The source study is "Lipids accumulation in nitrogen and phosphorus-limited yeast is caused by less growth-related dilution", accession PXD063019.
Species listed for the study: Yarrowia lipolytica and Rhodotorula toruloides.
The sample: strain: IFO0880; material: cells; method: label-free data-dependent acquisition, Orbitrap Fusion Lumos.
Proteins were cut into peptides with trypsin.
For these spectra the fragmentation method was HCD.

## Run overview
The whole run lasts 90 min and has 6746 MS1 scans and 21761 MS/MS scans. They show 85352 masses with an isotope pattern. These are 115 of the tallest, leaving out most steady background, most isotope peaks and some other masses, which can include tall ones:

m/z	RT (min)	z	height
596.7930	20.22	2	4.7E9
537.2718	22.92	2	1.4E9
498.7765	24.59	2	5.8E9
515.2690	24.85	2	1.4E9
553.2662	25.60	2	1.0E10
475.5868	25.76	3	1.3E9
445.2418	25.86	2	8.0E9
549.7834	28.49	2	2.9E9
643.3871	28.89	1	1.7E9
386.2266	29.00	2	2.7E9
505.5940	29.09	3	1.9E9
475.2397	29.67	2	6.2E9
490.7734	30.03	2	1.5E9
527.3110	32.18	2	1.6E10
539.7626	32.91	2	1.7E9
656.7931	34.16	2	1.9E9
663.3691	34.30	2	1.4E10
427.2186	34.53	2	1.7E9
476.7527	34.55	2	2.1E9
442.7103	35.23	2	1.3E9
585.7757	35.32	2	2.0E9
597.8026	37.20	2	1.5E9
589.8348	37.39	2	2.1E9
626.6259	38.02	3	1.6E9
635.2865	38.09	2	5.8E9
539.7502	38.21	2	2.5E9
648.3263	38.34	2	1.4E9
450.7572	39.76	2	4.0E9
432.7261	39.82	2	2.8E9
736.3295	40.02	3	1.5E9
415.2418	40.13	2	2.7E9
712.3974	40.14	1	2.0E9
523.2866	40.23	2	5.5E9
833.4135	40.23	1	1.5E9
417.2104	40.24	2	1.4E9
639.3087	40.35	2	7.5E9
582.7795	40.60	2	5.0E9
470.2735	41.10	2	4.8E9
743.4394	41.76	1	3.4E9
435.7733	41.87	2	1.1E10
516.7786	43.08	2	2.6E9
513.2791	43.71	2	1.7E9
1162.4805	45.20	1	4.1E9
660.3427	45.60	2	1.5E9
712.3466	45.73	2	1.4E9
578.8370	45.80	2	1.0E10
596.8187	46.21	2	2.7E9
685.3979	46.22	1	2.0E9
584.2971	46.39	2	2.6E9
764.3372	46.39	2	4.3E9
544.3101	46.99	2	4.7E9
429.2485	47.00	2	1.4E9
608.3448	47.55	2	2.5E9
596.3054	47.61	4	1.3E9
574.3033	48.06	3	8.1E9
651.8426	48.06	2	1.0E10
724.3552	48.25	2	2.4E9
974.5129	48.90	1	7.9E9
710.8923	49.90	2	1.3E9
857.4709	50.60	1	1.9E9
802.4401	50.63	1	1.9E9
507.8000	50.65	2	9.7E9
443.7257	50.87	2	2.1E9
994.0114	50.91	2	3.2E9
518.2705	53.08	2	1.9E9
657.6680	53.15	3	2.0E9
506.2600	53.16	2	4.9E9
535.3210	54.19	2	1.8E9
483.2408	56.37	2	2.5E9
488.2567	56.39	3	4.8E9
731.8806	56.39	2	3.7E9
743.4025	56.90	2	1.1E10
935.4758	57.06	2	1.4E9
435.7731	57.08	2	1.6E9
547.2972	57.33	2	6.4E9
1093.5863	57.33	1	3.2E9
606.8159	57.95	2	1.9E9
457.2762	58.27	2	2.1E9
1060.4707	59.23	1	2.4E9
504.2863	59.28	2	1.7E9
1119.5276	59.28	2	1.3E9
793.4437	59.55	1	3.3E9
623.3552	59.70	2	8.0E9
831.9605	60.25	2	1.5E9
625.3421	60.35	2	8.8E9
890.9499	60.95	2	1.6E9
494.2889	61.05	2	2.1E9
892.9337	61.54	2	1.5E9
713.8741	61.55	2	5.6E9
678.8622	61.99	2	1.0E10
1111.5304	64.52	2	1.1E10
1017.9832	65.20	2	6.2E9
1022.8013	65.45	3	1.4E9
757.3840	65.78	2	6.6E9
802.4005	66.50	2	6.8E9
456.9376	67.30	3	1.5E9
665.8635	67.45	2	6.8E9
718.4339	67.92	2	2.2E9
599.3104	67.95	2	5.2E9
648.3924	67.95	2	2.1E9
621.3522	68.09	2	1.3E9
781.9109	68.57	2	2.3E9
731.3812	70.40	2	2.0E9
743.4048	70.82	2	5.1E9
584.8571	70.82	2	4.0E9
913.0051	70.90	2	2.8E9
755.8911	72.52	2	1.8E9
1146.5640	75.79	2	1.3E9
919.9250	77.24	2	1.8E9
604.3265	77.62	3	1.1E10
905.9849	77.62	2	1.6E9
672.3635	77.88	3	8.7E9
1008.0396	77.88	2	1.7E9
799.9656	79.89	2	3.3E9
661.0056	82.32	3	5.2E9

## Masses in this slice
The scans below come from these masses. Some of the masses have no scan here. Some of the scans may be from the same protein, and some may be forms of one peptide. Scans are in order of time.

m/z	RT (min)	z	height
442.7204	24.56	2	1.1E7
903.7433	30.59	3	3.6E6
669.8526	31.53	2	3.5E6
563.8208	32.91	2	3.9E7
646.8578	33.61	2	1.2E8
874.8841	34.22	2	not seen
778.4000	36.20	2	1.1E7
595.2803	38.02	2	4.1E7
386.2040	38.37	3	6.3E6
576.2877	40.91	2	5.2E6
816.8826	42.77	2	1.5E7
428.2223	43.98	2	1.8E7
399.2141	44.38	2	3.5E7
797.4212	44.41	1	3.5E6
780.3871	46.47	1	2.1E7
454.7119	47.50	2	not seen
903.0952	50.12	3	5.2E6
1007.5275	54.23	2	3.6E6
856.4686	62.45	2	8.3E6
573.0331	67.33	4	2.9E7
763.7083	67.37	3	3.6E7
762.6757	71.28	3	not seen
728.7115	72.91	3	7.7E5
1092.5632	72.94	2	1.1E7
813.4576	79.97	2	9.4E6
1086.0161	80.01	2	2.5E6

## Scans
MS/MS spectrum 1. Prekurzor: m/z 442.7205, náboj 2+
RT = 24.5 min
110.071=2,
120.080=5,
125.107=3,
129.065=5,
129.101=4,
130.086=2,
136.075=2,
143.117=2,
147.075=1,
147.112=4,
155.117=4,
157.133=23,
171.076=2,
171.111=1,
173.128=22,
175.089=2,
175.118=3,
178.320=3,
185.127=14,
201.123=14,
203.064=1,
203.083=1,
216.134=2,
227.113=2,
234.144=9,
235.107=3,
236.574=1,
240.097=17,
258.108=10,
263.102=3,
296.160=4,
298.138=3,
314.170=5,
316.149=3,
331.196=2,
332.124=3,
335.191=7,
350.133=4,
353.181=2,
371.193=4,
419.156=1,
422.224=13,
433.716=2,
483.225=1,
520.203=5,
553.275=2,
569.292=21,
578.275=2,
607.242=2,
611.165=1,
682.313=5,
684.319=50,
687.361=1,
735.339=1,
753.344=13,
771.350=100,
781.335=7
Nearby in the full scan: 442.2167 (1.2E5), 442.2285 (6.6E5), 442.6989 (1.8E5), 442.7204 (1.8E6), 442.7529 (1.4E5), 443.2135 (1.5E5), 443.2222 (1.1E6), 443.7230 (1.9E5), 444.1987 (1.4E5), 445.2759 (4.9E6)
Interpreted peaks: 147.112 y1; 234.144 y2; 335.191 y3; 422.224 y4; 569.292 y5; 684.319 y6; 771.350 y7; 201.123 b2; 316.149 b3; 129.101 y1-18; 130.086 y1-17; 216.134 y2-18; 753.344 y7-18; 298.138 b3-18; 173.128 a2; 433.716 parent-18^2; 203.064 internal SD; 235.107 internal FS; 263.102 internal DF; 332.124 internal SDF-18; 350.133 internal SDF; 120.080 immonium F
Assignment: LSDFSTSK [99%]
Source protein: FGENESH: predicted gene_2.115 protein (FGENESH: predicted gene_2.115, A0A0K3C992)

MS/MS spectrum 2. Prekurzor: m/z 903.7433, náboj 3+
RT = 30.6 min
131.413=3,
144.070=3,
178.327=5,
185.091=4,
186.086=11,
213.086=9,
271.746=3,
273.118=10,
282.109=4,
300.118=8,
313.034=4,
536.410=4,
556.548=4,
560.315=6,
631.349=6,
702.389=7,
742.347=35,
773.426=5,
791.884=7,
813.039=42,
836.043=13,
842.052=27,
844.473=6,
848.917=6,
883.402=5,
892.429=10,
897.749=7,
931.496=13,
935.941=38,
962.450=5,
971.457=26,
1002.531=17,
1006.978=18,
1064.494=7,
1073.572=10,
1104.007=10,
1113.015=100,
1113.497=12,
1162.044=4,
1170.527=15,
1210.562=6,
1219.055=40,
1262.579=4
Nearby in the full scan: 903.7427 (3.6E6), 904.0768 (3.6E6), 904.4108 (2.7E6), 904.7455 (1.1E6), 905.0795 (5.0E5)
Interpreted peaks: 560.315 y6; 631.349 y7; 702.389 y8; 773.426 y9; 844.473 y10; 931.496 y11; 1002.531 y12; 1073.572 y13; 791.884 y18^2; 848.917 y19^2; 892.429 y20^2; 935.941 y21^2; 971.457 y22^2; 1006.978 y23^2; 1064.494 y24^2; 1113.015 y25^2; 1170.527 y26^2; 1219.055 y27^2; 813.039 y27^3; 1262.579 y28^2; 842.052 y28^3; 186.086 b2; 273.118 b3; 962.450 y22-18^2; 1104.007 y25-18^2; 1210.562 y27-17^2; 897.749 parent-18^3; 185.091 internal SP; 213.086 internal PD; 282.109 internal SPD-18; 300.118 internal SPD
Assignment: ANSPDPDAASSNGNSNHAASAAAAGAGISR [99%]
Source protein: FGENESH: predicted gene_2.115 protein (FGENESH: predicted gene_2.115, A0A0K3C992)

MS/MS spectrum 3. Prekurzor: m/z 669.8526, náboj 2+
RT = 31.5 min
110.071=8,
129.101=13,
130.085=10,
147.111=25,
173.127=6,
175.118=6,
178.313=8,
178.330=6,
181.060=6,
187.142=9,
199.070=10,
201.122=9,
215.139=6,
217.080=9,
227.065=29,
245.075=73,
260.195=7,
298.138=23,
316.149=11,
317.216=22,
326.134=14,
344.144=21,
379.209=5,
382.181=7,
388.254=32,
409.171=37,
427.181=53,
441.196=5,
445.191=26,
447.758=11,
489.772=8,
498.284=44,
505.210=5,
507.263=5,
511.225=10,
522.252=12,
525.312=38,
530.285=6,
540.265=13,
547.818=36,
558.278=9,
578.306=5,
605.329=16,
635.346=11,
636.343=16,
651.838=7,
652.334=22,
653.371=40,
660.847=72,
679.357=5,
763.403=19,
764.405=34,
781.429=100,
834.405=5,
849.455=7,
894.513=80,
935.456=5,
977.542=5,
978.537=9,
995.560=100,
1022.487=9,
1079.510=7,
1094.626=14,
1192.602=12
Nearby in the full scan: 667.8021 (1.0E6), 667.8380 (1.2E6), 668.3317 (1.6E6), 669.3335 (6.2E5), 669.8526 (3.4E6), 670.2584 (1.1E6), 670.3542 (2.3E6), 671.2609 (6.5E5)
Interpreted peaks: 147.111 y1; 260.195 y2; 317.216 y3; 388.254 y4; 525.312 y5; 653.371 y6; 781.429 y7; 894.513 y8; 447.758 y8^2; 995.560 y9; 498.284 y9^2; 1094.626 y10; 547.818 y10^2; 605.329 y11^2; 245.075 b2; 344.144 b3; 445.191 b4; 558.278 b5; 1022.487 b9; 1079.510 b10; 1192.602 b11; 129.101 y1-18; 130.085 y1-17; 636.343 y6-17; 764.405 y7-17; 977.542 y9-18; 978.537 y9-17; 489.772 y9-17^2; 227.065 b2-18; 326.134 b3-18; 427.181 b4-18; 217.080 a2; 316.149 a3; 660.847 parent-18^2; 173.127 internal VT-28; 187.142 internal TL-28; 201.122 internal VT; 215.139 internal TL; 379.209 internal HAGL; 507.263 internal LQQH; 110.071 immonium H
Assignment: EDVTLQQHAGLK [99%]
Source protein: Ras GEF (FGENESH: predicted gene_13.98, A0A0K3CNZ0)

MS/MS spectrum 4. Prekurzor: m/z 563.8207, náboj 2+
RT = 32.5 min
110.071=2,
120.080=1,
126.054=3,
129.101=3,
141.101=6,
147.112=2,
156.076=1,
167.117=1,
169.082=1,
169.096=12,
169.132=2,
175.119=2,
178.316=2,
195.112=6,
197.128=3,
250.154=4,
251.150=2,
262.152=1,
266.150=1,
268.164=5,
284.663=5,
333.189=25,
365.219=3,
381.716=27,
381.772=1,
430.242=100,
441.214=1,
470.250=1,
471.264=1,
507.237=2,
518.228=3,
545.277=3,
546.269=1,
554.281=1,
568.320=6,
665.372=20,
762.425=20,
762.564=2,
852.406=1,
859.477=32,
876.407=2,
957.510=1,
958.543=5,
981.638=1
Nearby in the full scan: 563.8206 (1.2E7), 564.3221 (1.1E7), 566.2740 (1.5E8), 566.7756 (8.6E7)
Interpreted peaks: 175.119 y1; 471.264 y5; 568.320 y6; 284.663 y6^2; 665.372 y7; 333.189 y7^2; 762.425 y8; 381.716 y8^2; 859.477 y9; 430.242 y9^2; 958.543 y10; 169.096 b2; 268.164 b3; 365.219 b4; 250.154 b3-18; 141.101 a2; 167.117 internal PP-28; 169.132 internal PV-28; 195.112 internal PP; 197.128 internal PV; 266.150 internal PPA
Assignment: APVPPPPPAAGR [99%]
Source protein: RHTO0S03e01640g1_1 (RHTO0S_03e01640g, A0A061AKA8)

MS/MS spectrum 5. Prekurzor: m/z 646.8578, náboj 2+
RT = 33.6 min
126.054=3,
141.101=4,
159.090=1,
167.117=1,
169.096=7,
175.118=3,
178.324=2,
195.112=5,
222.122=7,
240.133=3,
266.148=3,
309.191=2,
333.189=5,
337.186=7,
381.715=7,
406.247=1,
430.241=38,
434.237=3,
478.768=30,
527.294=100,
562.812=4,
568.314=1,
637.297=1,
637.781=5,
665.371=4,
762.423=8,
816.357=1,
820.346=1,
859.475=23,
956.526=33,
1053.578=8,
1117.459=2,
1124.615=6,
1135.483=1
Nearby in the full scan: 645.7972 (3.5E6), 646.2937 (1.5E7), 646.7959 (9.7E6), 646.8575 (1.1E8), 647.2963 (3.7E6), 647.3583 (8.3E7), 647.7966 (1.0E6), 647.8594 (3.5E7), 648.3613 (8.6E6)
Interpreted peaks: 175.118 y1; 568.314 y6; 665.371 y7; 333.189 y7^2; 762.423 y8; 381.715 y8^2; 859.475 y9; 430.241 y9^2; 956.526 y10; 478.768 y10^2; 1053.578 y11; 527.294 y11^2; 1124.615 y12; 562.812 y12^2; 169.096 b2; 240.133 b3; 337.186 b4; 434.237 b5; 222.122 b3-18; 141.101 a2; 309.191 a4; 167.117 internal PP-28; 195.112 internal PP; 266.148 internal PAP
Assignment: APAPPPPPPAPGAR [99%]
Source protein: RHTO0S03e01640g1_1 (RHTO0S_03e01640g, A0A061AKA8)

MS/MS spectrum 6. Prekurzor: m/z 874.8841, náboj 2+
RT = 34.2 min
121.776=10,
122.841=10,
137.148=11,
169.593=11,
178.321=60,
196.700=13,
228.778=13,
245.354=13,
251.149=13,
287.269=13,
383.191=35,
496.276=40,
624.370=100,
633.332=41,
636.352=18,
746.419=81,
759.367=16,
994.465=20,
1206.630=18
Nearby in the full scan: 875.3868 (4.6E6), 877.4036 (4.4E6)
Interpreted peaks: none made
Assignment: unidentified

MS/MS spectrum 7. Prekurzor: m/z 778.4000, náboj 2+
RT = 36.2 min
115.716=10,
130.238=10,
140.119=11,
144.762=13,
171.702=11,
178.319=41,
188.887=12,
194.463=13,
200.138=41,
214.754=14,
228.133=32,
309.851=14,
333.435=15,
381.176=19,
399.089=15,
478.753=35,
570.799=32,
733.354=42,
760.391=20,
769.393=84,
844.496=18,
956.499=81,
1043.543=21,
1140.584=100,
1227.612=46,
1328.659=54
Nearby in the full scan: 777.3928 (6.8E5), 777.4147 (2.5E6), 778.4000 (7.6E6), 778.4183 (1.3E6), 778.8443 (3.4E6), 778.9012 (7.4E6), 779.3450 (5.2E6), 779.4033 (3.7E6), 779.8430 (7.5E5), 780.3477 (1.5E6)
Interpreted peaks: 956.499 y10; 478.753 y10^2; 1140.584 y12; 570.799 y12^2; 1227.612 y13; 1328.659 y14; 228.133 b2; 200.138 a2; 769.393 parent-18^2
Assignment: QVTSPSPGDSPALATK [90%]
Source protein: FGENESH: predicted gene_2.115 protein (FGENESH: predicted gene_2.115, A0A0K3C992)

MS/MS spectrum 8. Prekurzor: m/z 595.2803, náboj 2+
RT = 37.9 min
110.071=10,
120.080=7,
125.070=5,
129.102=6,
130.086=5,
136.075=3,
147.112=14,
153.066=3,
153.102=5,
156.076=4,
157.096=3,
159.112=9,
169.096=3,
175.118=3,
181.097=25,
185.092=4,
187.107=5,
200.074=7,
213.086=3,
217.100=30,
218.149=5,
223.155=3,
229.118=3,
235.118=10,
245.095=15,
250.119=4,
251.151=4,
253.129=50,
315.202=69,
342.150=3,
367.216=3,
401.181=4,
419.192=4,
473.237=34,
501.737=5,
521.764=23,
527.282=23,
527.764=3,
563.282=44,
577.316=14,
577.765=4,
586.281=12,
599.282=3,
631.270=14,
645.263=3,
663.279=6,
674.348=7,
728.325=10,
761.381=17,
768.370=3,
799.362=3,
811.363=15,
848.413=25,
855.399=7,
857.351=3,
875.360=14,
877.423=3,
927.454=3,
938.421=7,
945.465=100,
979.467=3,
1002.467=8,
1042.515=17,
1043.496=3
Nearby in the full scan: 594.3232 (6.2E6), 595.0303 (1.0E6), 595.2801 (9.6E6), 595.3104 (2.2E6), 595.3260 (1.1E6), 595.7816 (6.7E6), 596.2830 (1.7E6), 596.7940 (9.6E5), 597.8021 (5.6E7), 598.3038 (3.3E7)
Interpreted peaks: 147.112 y1; 218.149 y2; 315.202 y3; 527.282 y5; 674.348 y6; 761.381 y7; 848.413 y8; 945.465 y9; 473.237 y9^2; 1042.515 y10; 521.764 y10^2; 245.095 b2; 342.150 b3; 663.279 b6; 875.360 b8; 129.102 y1-18; 130.086 y1-17; 927.454 y9-18; 181.097 b2-64; 599.282 b6-64; 645.263 b6-18; 811.363 b8-64; 857.351 b8-18; 217.100 a2; 563.282 parent-64^2; 586.281 parent-18^2; 157.096 internal PS-28; 169.096 internal PA; 185.092 internal PS; 213.086 internal PD; 419.192 internal PSSF; 631.270 internal PSSFPD; 120.080 immonium F
Assignment: M(ox)PPSSFPDPAK [99%]
Source protein: FGENESH: predicted gene_2.115 protein (FGENESH: predicted gene_2.115, A0A0K3C992)

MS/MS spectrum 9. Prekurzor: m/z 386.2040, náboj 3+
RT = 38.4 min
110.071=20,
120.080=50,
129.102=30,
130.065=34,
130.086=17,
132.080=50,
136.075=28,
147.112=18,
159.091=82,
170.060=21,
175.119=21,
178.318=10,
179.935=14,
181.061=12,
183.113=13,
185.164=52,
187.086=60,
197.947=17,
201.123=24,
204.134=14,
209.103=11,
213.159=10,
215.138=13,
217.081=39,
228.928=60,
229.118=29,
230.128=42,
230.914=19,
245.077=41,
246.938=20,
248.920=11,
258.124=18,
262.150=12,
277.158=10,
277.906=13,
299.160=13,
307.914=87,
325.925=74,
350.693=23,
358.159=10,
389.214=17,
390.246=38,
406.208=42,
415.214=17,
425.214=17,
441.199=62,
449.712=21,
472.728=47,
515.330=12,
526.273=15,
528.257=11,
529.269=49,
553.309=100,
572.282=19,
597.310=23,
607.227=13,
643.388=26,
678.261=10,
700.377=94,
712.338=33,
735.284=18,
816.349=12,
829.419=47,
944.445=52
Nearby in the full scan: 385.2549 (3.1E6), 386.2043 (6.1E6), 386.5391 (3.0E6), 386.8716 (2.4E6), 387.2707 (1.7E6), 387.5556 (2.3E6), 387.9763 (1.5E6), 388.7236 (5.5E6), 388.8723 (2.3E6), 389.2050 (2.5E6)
Interpreted peaks: 147.112 y1; 390.246 y3; 553.309 y4; 277.158 y4^2; 700.377 y5; 350.693 y5^2; 829.419 y6; 415.214 y6^2; 944.445 y7; 472.728 y7^2; 529.269 y8^2; 213.159 b2; 129.102 y1-18; 130.086 y1-17; 406.208 y6-18^2; 185.164 a2; 358.159 internal LDE; 120.080 immonium F; 136.075 immonium Y
Assignment: VLDEFYSRK [99%]
Source protein: Vacuolar proton pump subunit B (RHTO0S_20e00298g, A0A061BL90)

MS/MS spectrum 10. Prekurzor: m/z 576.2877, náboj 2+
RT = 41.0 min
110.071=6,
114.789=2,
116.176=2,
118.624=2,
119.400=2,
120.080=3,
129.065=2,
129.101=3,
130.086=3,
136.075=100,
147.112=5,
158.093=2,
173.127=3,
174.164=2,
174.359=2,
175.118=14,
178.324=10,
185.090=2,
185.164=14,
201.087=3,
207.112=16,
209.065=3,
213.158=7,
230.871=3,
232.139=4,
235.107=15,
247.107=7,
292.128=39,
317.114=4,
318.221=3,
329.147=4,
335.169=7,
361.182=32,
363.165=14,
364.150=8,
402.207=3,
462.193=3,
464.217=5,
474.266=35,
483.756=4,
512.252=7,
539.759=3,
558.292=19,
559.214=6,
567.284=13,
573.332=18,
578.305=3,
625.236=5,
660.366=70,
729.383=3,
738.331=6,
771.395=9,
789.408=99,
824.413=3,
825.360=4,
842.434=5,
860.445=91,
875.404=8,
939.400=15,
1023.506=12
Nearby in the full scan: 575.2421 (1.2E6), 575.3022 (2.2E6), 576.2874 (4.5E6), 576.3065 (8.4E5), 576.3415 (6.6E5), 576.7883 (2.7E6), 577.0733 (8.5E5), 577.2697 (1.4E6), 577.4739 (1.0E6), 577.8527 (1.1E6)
Interpreted peaks: 175.118 y1; 361.182 y3; 474.266 y4; 573.332 y5; 660.366 y6; 789.408 y7; 860.445 y8; 1023.506 y9; 512.252 y9^2; 129.065 b2; 292.128 b3; 363.165 b4; 158.093 y1-17; 771.395 y7-18; 842.434 y8-18; 335.169 a4; 567.284 parent-18^2; 185.164 internal VL-28; 201.087 internal AE; 207.112 internal AY-28; 213.158 internal VL; 235.107 internal AY; 364.150 internal YAE; 136.075 immonium Y
Assignment: GAYAESVLGER [99%]
Source protein: ATP-dependent DNA helicase (FGENESH: predicted gene_3.377, A0A0K3CBZ4)

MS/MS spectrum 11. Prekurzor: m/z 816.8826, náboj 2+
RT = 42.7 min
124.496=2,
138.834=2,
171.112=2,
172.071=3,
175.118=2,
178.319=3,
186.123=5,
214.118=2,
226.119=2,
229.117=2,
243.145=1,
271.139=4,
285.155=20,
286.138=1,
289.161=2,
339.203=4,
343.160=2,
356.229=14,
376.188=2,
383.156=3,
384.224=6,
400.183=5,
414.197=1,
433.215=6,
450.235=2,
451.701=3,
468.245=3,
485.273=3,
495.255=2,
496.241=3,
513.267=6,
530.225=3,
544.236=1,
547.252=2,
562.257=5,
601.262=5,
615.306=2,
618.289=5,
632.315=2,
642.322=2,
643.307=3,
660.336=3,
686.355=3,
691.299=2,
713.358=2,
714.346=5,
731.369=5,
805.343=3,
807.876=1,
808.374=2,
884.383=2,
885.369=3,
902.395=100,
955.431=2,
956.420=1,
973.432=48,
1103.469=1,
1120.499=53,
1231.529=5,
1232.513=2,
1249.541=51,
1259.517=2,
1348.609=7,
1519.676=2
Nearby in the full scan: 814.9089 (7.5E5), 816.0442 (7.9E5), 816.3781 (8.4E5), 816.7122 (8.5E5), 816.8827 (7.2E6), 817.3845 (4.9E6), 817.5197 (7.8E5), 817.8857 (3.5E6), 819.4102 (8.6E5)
Interpreted peaks: 175.118 y1; 433.215 y4; 562.257 y5; 691.299 y6; 805.343 y7; 902.395 y8; 451.701 y8^2; 973.432 y9; 1120.499 y10; 1249.541 y11; 1348.609 y12; 1519.676 y14; 171.112 b2; 285.155 b3; 384.224 b4; 513.267 b5; 660.336 b6; 731.369 b7; 884.383 y8-18; 885.369 y8-17; 1103.469 y10-17; 1231.529 y11-18; 1232.513 y11-17; 495.255 b5-18; 496.241 b5-17; 642.322 b6-18; 643.307 b6-17; 713.358 b7-18; 714.346 b7-17; 356.229 a4; 485.273 a5; 807.876 parent-18^2; 808.374 parent-17^2; 172.071 internal GN; 186.123 internal NV-28; 214.118 internal NV; 229.117 internal VE; 271.139 internal GNV; 343.160 internal NVE; 376.188 internal VEF; 400.183 internal GNVE
Assignment: IGNVEFAPNEEGNSR [99%]
Source protein: RHTO0S03e01640g1_1 (RHTO0S_03e01640g, A0A061AKA8)

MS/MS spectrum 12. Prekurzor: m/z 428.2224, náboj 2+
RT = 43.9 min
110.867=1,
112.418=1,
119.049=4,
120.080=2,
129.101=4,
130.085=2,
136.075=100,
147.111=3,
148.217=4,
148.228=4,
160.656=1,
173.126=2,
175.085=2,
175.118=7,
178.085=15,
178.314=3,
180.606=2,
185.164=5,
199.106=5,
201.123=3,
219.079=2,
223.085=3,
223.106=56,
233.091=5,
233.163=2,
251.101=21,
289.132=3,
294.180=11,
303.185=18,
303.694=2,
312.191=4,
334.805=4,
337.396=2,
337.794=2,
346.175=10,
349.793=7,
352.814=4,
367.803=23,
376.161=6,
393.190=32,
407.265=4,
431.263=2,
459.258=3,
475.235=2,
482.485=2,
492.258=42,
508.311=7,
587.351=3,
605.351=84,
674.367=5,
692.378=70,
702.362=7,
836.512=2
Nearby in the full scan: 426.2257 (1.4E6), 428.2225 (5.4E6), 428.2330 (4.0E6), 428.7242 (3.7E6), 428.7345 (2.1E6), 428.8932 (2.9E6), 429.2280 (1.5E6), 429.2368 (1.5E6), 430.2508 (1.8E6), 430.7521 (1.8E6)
Interpreted peaks: 175.118 y1; 393.190 y3; 492.258 y4; 692.378 y6; 251.101 b2; 289.132 y2-17; 376.161 y3-17; 475.235 y4-17; 674.367 y6-18; 233.091 b2-18; 346.175 b3-18; 223.106 a2; 173.126 internal SL-28; 201.123 internal SL; 219.079 internal SM; 136.075 immonium Y
Assignment: YSLVSMR [99%]
Source protein: RHTO0S03e01640g1_1 (RHTO0S_03e01640g, A0A061AKA8)

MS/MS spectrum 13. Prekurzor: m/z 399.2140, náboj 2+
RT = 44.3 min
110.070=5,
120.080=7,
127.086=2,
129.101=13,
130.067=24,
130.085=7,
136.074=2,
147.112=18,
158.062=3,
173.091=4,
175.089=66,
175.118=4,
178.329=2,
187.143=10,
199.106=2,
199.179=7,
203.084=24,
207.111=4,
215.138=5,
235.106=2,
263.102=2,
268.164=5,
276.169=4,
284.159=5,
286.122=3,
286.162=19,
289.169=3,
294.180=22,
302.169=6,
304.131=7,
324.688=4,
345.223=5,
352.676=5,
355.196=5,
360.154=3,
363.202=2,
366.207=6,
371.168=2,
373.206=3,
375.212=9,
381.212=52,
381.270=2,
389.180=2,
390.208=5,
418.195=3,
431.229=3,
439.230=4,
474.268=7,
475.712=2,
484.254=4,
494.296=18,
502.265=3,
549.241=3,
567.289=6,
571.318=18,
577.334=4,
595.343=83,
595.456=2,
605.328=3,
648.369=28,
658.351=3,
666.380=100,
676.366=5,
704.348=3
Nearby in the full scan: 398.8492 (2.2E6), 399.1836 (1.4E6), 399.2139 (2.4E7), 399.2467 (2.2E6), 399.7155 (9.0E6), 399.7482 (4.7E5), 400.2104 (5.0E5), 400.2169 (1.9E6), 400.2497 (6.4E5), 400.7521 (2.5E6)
Interpreted peaks: 147.112 y1; 294.180 y2; 381.212 y3; 494.296 y4; 595.343 y5; 666.380 y6; 203.084 b2; 304.131 b3; 129.101 y1-18; 130.085 y1-17; 276.169 y2-18; 363.202 y3-18; 577.334 y5-18; 289.169 y5-18^2; 648.369 y6-18; 324.688 y6-18^2; 286.122 b3-18; 175.089 a2; 390.208 parent-18^2; 173.091 internal AT; 187.143 internal TI-28; 207.111 internal SF-28; 215.138 internal TI; 235.106 internal SF; 284.159 internal TIS-18; 302.169 internal TIS; 373.206 internal ATIS; 120.080 immonium F
Assignment: MATISFK [99%]
Source protein: RHTO0S03e01640g1_1 (RHTO0S_03e01640g, A0A061AKA8)

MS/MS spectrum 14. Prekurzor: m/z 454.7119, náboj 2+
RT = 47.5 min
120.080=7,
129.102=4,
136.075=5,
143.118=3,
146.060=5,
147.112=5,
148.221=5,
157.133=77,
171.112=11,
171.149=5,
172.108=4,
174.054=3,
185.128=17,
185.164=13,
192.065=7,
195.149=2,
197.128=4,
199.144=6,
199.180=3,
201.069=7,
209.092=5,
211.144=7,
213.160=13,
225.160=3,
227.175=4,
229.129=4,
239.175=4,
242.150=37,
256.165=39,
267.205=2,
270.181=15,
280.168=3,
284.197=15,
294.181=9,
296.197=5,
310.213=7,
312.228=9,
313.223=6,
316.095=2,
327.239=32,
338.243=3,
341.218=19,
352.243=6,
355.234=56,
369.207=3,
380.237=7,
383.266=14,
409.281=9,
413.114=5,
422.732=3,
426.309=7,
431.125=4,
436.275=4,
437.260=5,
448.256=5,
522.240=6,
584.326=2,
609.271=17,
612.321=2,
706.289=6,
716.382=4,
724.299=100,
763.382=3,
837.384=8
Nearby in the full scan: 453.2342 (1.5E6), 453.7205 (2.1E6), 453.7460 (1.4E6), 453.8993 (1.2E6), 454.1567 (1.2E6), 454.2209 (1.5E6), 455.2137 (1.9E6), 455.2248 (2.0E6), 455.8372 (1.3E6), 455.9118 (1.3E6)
Interpreted peaks: 147.112 y1; 294.181 y2; 522.240 y3; 609.271 y4; 724.299 y5; 837.384 y6; 185.128 b2; 129.102 y1-18; 706.289 y5-18; 157.133 a2; 413.114 internal DSC(nem)-18; 431.125 internal DSC(nem); 120.080 immonium F
Assignment: AIDSC(nem)FK [99%]
Source protein: FGENESH: predicted gene_2.115 protein (FGENESH: predicted gene_2.115, A0A0K3C992)

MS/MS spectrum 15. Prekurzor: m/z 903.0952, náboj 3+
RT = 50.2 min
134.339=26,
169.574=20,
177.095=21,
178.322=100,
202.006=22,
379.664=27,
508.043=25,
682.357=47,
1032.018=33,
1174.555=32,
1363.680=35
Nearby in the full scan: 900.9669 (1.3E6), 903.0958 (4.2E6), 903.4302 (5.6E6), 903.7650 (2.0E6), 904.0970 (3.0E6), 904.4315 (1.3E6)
Interpreted peaks: 1363.680 y15; 682.357 y15^2; 1032.018 y22^2; 1174.555 y25^2
Assignment: SGSQGPMPGSGSWKPGAPAAVGAYSSSTK [60%]
Source protein: BY PROTMAP: gi|472586391|gb|EMS23919.1| bud emergence protein 1 [Rhodosporidium toruloides NP11] gi|647397521|emb|CDR40593.1| RHTO0S05e05248g1_1 [Rhodosporidium toruloides] (FGENESH: predicted gene_6.327, A0A0K3CCR1), if the peptide is right

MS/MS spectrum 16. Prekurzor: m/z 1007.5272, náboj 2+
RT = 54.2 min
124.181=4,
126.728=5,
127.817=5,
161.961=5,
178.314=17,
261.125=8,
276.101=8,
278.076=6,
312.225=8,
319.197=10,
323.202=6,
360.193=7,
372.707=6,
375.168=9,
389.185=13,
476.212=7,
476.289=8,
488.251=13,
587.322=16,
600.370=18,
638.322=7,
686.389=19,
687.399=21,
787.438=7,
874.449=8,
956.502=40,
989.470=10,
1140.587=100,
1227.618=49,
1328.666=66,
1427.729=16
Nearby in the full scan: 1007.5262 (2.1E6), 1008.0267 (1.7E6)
Compared with scan 7, this peptide measures about 458.25 Da heavier. The peaks in common include scan 7's y10, y12, y13 and y14. Shifted by that mass: scan 7's b2 to 686.389 (b6 here).
Interpreted peaks: 319.197 y3; 600.370 y6; 687.399 y7; 956.502 y10; 1140.587 y12; 1227.618 y13; 1328.666 y14; 1427.729 y15; 312.225 b3; 587.322 b5; 686.389 b6; 787.438 b7; 261.125 internal LM(ox); 276.101 internal M(ox)Q; 360.193 internal VLM(ox); 375.168 internal M(ox)QV; 389.185 internal LM(ox)Q; 488.251 internal VLM(ox)Q
Assignment: VVLM(ox)QVTSPSPGDSPALATK [90%]
Source protein: FGENESH: predicted gene_2.115 protein (FGENESH: predicted gene_2.115, A0A0K3C992)

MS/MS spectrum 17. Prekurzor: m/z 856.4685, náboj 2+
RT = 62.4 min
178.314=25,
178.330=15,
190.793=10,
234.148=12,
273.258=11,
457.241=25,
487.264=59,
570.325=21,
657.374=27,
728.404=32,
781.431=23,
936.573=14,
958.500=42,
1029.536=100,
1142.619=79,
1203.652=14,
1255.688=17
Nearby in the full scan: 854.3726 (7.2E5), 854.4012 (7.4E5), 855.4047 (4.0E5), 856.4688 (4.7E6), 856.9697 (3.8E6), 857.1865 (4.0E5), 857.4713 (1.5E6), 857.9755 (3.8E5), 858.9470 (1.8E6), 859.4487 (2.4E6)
Interpreted peaks: 487.264 y4; 657.374 y6; 728.404 y7; 958.500 y9; 1029.536 y10; 1142.619 y11; 457.241 b5; 570.325 b6
Assignment: AVTNALIATEAGLPNTR [90%]
Source protein: Ras GEF (FGENESH: predicted gene_13.98, A0A0K3CNZ0)

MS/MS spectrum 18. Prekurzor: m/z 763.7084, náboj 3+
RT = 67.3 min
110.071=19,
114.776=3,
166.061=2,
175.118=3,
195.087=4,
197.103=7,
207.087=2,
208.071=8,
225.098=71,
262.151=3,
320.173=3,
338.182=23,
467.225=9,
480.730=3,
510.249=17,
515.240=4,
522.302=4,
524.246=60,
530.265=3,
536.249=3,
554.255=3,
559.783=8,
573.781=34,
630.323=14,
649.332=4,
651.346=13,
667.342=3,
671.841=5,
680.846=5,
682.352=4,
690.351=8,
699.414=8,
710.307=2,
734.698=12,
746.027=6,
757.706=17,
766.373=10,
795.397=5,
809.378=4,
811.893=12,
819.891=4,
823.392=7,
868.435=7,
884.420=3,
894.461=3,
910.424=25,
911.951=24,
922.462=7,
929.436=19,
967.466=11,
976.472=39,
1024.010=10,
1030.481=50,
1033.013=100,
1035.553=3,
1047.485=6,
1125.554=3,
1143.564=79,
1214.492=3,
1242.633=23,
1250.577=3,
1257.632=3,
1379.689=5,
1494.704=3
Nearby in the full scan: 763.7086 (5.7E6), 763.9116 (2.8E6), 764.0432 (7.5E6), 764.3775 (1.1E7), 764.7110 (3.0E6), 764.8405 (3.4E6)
Interpreted peaks: 175.118 y1; 262.151 y2; 522.302 y4; 651.346 y5; 766.373 y6; 929.436 y7; 1030.481 y8; 1143.564 y9; 1242.633 y10; 1379.689 y11; 690.351 y11^2; 811.893 y14^2; 868.435 y15^2; 911.951 y16^2; 976.472 y17^2; 1033.013 y18^2; 734.698 y19^3; 225.098 b2; 338.182 b3; 467.225 b4; 554.255 b5; 667.342 b6; 795.397 b8; 910.424 b9; 1047.485 b10; 524.246 b10^2; 573.781 b11^2; 630.323 b12^2; 680.846 b13^2; 819.891 b15^2; 884.420 b16^2; 1125.554 y9-18; 967.466 y17-18^2; 1024.010 y18-18^2; 207.087 b2-18; 320.173 b3-18; 536.249 b5-18; 649.332 b6-18; 515.240 b10-18^2; 671.841 b13-18^2; 197.103 a2; 757.706 parent-18^3; 110.071 immonium H
Assignment: SHLESLGADHVLTYDEFLSR [99%]
Source protein: enoyl-[acyl-carrier-protein] reductase (FGENESH: predicted gene_18.62, A0A0K3CSP3)

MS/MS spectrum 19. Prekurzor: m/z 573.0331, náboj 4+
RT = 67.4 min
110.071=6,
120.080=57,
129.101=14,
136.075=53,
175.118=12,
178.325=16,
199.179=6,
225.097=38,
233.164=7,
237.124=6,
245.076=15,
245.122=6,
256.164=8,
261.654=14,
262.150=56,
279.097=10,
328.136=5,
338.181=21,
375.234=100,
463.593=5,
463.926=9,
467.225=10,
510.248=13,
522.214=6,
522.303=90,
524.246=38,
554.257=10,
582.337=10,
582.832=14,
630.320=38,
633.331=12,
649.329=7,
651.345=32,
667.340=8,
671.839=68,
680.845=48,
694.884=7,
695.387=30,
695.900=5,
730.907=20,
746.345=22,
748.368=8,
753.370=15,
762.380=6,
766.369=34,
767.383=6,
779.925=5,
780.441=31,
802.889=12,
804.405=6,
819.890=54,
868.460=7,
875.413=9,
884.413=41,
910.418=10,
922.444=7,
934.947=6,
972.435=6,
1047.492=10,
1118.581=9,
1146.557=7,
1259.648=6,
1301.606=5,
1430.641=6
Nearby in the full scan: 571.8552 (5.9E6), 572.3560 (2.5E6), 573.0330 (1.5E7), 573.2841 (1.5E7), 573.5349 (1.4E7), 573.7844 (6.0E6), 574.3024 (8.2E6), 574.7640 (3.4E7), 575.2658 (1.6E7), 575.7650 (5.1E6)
Same neutral mass as scan 18, in a different charge state and at about the same time. The peaks in common include that scan's b13^2, b15^2, b16^2, y1, y2, y4, y5 and y6.
Interpreted peaks: 175.118 y1; 262.150 y2; 375.234 y3; 522.303 y4; 261.654 y4^2; 651.345 y5; 766.369 y6; 225.097 b2; 338.181 b3; 467.225 b4; 554.257 b5; 667.340 b6; 910.418 b9; 1047.492 b10; 524.246 b10^2; 1146.557 b11; 1259.648 b12; 630.320 b12^2; 680.845 b13^2; 762.380 b14^2; 819.890 b15^2; 884.413 b16^2; 245.122 y2-17; 633.331 y5-18; 748.368 y6-18; 802.889 y14-18^2; 649.329 b6-18; 671.839 b13-18^2; 753.370 b14-18^2; 875.413 b16-18^2; 245.076 internal DE; 279.097 internal YD; 110.071 immonium H; 120.080 immonium F; 136.075 immonium Y
Assignment: SHLESLGADHVLTYDEFLSR [99%]
Source protein: enoyl-[acyl-carrier-protein] reductase (FGENESH: predicted gene_18.62, A0A0K3CSP3)

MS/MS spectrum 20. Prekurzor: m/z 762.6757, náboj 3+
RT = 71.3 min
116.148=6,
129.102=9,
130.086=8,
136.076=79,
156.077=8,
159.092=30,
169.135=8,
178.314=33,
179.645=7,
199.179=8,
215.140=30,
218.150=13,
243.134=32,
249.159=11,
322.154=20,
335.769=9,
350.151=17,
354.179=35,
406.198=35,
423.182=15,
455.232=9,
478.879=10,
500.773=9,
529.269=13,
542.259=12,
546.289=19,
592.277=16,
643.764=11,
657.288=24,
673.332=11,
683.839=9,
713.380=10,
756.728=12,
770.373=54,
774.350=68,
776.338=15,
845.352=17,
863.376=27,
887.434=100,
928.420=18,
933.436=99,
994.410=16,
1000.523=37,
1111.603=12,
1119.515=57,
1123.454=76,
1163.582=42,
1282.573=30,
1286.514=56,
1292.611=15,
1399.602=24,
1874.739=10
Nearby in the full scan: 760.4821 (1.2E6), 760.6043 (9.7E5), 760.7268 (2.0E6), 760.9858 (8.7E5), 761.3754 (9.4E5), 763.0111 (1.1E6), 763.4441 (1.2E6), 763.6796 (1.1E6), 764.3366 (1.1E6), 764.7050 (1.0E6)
Interpreted peaks: 218.150 y2; 546.289 y5; 774.350 y6; 887.434 y7; 1000.523 y8; 1163.582 y9; 1292.611 y10; 776.338 b7; 863.376 b8; 994.410 b9; 1123.454 b10; 1286.514 b11; 643.764 b11^2; 1399.602 b12; 129.102 y1-18; 130.086 y1-17; 529.269 y5-17; 156.077 b3-18^2; 657.288 b6-18; 845.352 b8-18; 423.182 b8-18^2; 406.198 internal EYI; 455.232 internal IIC(nem); 136.076 immonium Y
Assignment: RDGMNTTSMEYIIC(nem)QAEAK [99%]
Source protein: FGENESH: predicted gene_2.115 protein (FGENESH: predicted gene_2.115, A0A0K3C992)

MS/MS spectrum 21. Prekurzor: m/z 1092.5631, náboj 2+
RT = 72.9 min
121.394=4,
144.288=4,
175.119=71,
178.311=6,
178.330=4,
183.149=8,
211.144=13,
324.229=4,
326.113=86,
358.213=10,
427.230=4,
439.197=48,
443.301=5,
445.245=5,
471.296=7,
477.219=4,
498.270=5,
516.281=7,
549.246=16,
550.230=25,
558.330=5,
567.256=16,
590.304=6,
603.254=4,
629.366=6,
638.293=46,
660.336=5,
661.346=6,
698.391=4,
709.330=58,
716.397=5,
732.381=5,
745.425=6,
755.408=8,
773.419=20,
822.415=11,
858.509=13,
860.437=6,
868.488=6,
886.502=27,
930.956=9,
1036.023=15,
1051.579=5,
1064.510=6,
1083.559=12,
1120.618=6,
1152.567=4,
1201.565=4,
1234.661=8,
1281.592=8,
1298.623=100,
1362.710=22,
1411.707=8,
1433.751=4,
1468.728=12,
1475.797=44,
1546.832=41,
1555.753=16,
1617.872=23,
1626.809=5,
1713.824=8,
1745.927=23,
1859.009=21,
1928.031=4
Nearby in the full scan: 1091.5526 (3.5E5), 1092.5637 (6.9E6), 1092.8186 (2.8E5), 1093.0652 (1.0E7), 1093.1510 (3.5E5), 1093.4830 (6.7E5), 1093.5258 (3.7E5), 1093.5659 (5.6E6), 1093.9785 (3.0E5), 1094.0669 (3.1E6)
Interpreted peaks: 175.119 y1; 326.113 y2; 439.197 y3; 567.256 y4; 638.293 y5; 709.330 y6; 822.415 y7; 1064.510 y9; 1201.565 y10; 1298.623 y11; 1411.707 y12; 1468.728 y13; 1555.753 y14; 1626.809 y15; 1713.824 y16; 930.956 y17^2; 1036.023 y19^2; 211.144 b2; 324.229 b3; 471.296 b4; 558.330 b5; 629.366 b6; 716.397 b7; 773.419 b8; 886.502 b9; 1120.618 b11; 1234.661 b12; 1362.710 b13; 1475.797 b14; 1546.832 b15; 1617.872 b16; 1745.927 b17; 1859.009 b18; 549.246 y4-18; 550.230 y4-17; 1281.592 y11-17; 698.391 b7-18; 755.408 b8-18; 868.488 b9-18; 183.149 a2; 443.301 a4; 745.425 a8; 858.509 a9; 1083.559 parent-18^2; 358.213 internal PIF; 427.230 internal NQIA; 445.245 internal PIFS; 477.219 internal PHNQ; 516.281 internal PIFSA; 590.304 internal PHNQI
Assignment: IPIFSASGLPHNQIAAQIC(triox)R [90%]
Source protein: Vacuolar proton pump subunit B (RHTO0S_20e00298g, A0A061BL90)

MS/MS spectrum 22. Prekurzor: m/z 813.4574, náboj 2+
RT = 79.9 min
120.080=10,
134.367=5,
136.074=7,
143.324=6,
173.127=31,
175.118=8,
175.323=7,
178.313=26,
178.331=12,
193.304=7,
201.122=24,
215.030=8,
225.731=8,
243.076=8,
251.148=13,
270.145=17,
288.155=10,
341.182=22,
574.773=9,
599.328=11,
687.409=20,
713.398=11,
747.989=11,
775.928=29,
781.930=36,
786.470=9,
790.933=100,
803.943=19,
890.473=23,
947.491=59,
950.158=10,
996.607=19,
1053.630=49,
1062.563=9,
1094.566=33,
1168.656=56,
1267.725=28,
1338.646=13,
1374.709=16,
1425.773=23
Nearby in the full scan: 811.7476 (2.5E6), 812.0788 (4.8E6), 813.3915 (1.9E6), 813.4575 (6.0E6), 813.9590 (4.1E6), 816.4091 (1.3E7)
Interpreted peaks: 687.409 y6; 786.470 y7; 996.607 y9; 1053.630 y10; 1168.656 y11; 1267.725 y12; 713.398 y14^2; 201.122 b2; 288.155 b3; 270.145 b3-18; 341.182 b4-18; 173.127 a2
Assignment: TVSAVN(deam)GPLVVLDNVK [99%]
Source protein: Vacuolar proton pump subunit B (RHTO0S_20e00298g, A0A061BL90)

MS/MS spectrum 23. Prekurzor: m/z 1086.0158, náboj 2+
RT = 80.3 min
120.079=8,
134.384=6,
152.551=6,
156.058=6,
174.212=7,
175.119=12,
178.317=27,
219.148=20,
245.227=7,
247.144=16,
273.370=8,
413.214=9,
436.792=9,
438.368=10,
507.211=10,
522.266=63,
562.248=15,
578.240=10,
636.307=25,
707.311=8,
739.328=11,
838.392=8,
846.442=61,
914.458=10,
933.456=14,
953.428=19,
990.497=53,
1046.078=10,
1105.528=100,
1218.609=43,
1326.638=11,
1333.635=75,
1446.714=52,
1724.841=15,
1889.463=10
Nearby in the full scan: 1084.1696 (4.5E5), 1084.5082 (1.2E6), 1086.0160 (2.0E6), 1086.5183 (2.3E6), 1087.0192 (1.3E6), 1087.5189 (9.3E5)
Interpreted peaks: 175.119 y1; 522.266 y4; 636.307 y5; 846.442 y7; 990.497 y9; 1105.528 y10; 1218.609 y11; 1333.635 y12; 1446.714 y13; 247.144 b2; 562.248 b5; 838.392 b7; 953.428 b8; 707.311 b6-18; 219.148 a2; 507.211 internal DYLD; 120.079 immonium F
Assignment: VFAEDYLDIN(deam)GSPINPYSR [99%]
Source protein: Vacuolar proton pump subunit B (RHTO0S_20e00298g, A0A061BL90)

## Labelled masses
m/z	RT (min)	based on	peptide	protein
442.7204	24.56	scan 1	LSDFSTSK	FGENESH: predicted gene_2.115 protein (A0A0K3C992)
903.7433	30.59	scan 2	ANSPDPDAASSNGNSNHAASAAAAGAGISR	FGENESH: predicted gene_2.115 protein (A0A0K3C992)
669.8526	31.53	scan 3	EDVTLQQHAGLK	Ras GEF (A0A0K3CNZ0)
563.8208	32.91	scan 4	APVPPPPPAAGR	RHTO0S03e01640g1_1 (A0A061AKA8)
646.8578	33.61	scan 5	APAPPPPPPAPGAR	RHTO0S03e01640g1_1 (A0A061AKA8)
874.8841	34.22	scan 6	unassigned	-
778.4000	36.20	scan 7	QVTSPSPGDSPALATK	FGENESH: predicted gene_2.115 protein (A0A0K3C992)
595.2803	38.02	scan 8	M(ox)PPSSFPDPAK	FGENESH: predicted gene_2.115 protein (A0A0K3C992)
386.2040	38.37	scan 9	VLDEFYSRK	Vacuolar proton pump subunit B (A0A061BL90)
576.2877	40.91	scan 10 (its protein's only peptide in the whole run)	GAYAESVLGER	ATP-dependent DNA helicase (A0A0K3CBZ4) (rests on one peptide)
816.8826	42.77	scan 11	IGNVEFAPNEEGNSR	RHTO0S03e01640g1_1 (A0A061AKA8)
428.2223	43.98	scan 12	YSLVSMR	RHTO0S03e01640g1_1 (A0A061AKA8)
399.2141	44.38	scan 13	MATISFK	RHTO0S03e01640g1_1 (A0A061AKA8)
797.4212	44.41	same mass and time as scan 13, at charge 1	MATISFK	RHTO0S03e01640g1_1 (A0A061AKA8)
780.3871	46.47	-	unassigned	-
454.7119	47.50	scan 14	AIDSC(nem)FK	FGENESH: predicted gene_2.115 protein (A0A0K3C992)
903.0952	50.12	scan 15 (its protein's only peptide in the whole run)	SGSQGPMPGSGSWKPGAPAAVGAYSSSTK (uncertain)	BY PROTMAP: gi|472586391|gb|EMS23919.1| bud emergence protein 1 [Rhodosporidium toruloides NP11] gi|647397521|emb|CDR40593.1| RHTO0S05e05248g1_1 [Rhodosporidium toruloides] (A0A0K3CCR1), if the peptide is right (rests on one peptide)
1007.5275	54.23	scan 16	VVLM(ox)QVTSPSPGDSPALATK	FGENESH: predicted gene_2.115 protein (A0A0K3C992)
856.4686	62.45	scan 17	AVTNALIATEAGLPNTR	Ras GEF (A0A0K3CNZ0)
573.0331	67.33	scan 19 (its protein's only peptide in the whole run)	SHLESLGADHVLTYDEFLSR	enoyl-[acyl-carrier-protein] reductase (A0A0K3CSP3) (rests on one peptide)
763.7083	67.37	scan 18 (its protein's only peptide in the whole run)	SHLESLGADHVLTYDEFLSR	enoyl-[acyl-carrier-protein] reductase (A0A0K3CSP3) (rests on one peptide)
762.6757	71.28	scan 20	RDGMNTTSMEYIIC(nem)QAEAK	FGENESH: predicted gene_2.115 protein (A0A0K3C992)
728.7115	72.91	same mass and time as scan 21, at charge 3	IPIFSASGLPHNQIAAQIC(triox)R	Vacuolar proton pump subunit B (A0A061BL90)
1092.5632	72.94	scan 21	IPIFSASGLPHNQIAAQIC(triox)R	Vacuolar proton pump subunit B (A0A061BL90)
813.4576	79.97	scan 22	TVSAVN(deam)GPLVVLDNVK	Vacuolar proton pump subunit B (A0A061BL90)
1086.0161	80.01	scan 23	VFAEDYLDIN(deam)GSPINPYSR	Vacuolar proton pump subunit B (A0A061BL90)

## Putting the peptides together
- Scans 1, 2, 7, 8, 14, 16 and 20: 7 peptides of FGENESH: predicted gene_2.115 protein (FGENESH: predicted gene_2.115, A0A0K3C992). These scans cover residues 157-167, 182-211, 532-551, 599-617, 649-655 and 1016-1023 of its 1024 residues.
- Scans 3 and 17: 2 peptides of Ras GEF (FGENESH: predicted gene_13.98, A0A0K3CNZ0). These scans cover residues 295-306 and 1504-1520 of its 1655 residues.
- Scans 4, 5, 11, 12 and 13: 5 peptides of RHTO0S03e01640g1_1 (RHTO0S_03e01640g, A0A061AKA8). These scans cover residues 314-328, 786-792, 944-950 and 1290-1315 of its 1395 residues.
- Scans 9, 21, 22 and 23: 4 peptides of Vacuolar proton pump subunit B (RHTO0S_20e00298g, A0A061BL90). These scans cover residues 35-50, 131-149, 175-194 and 496-504 of its 517 residues.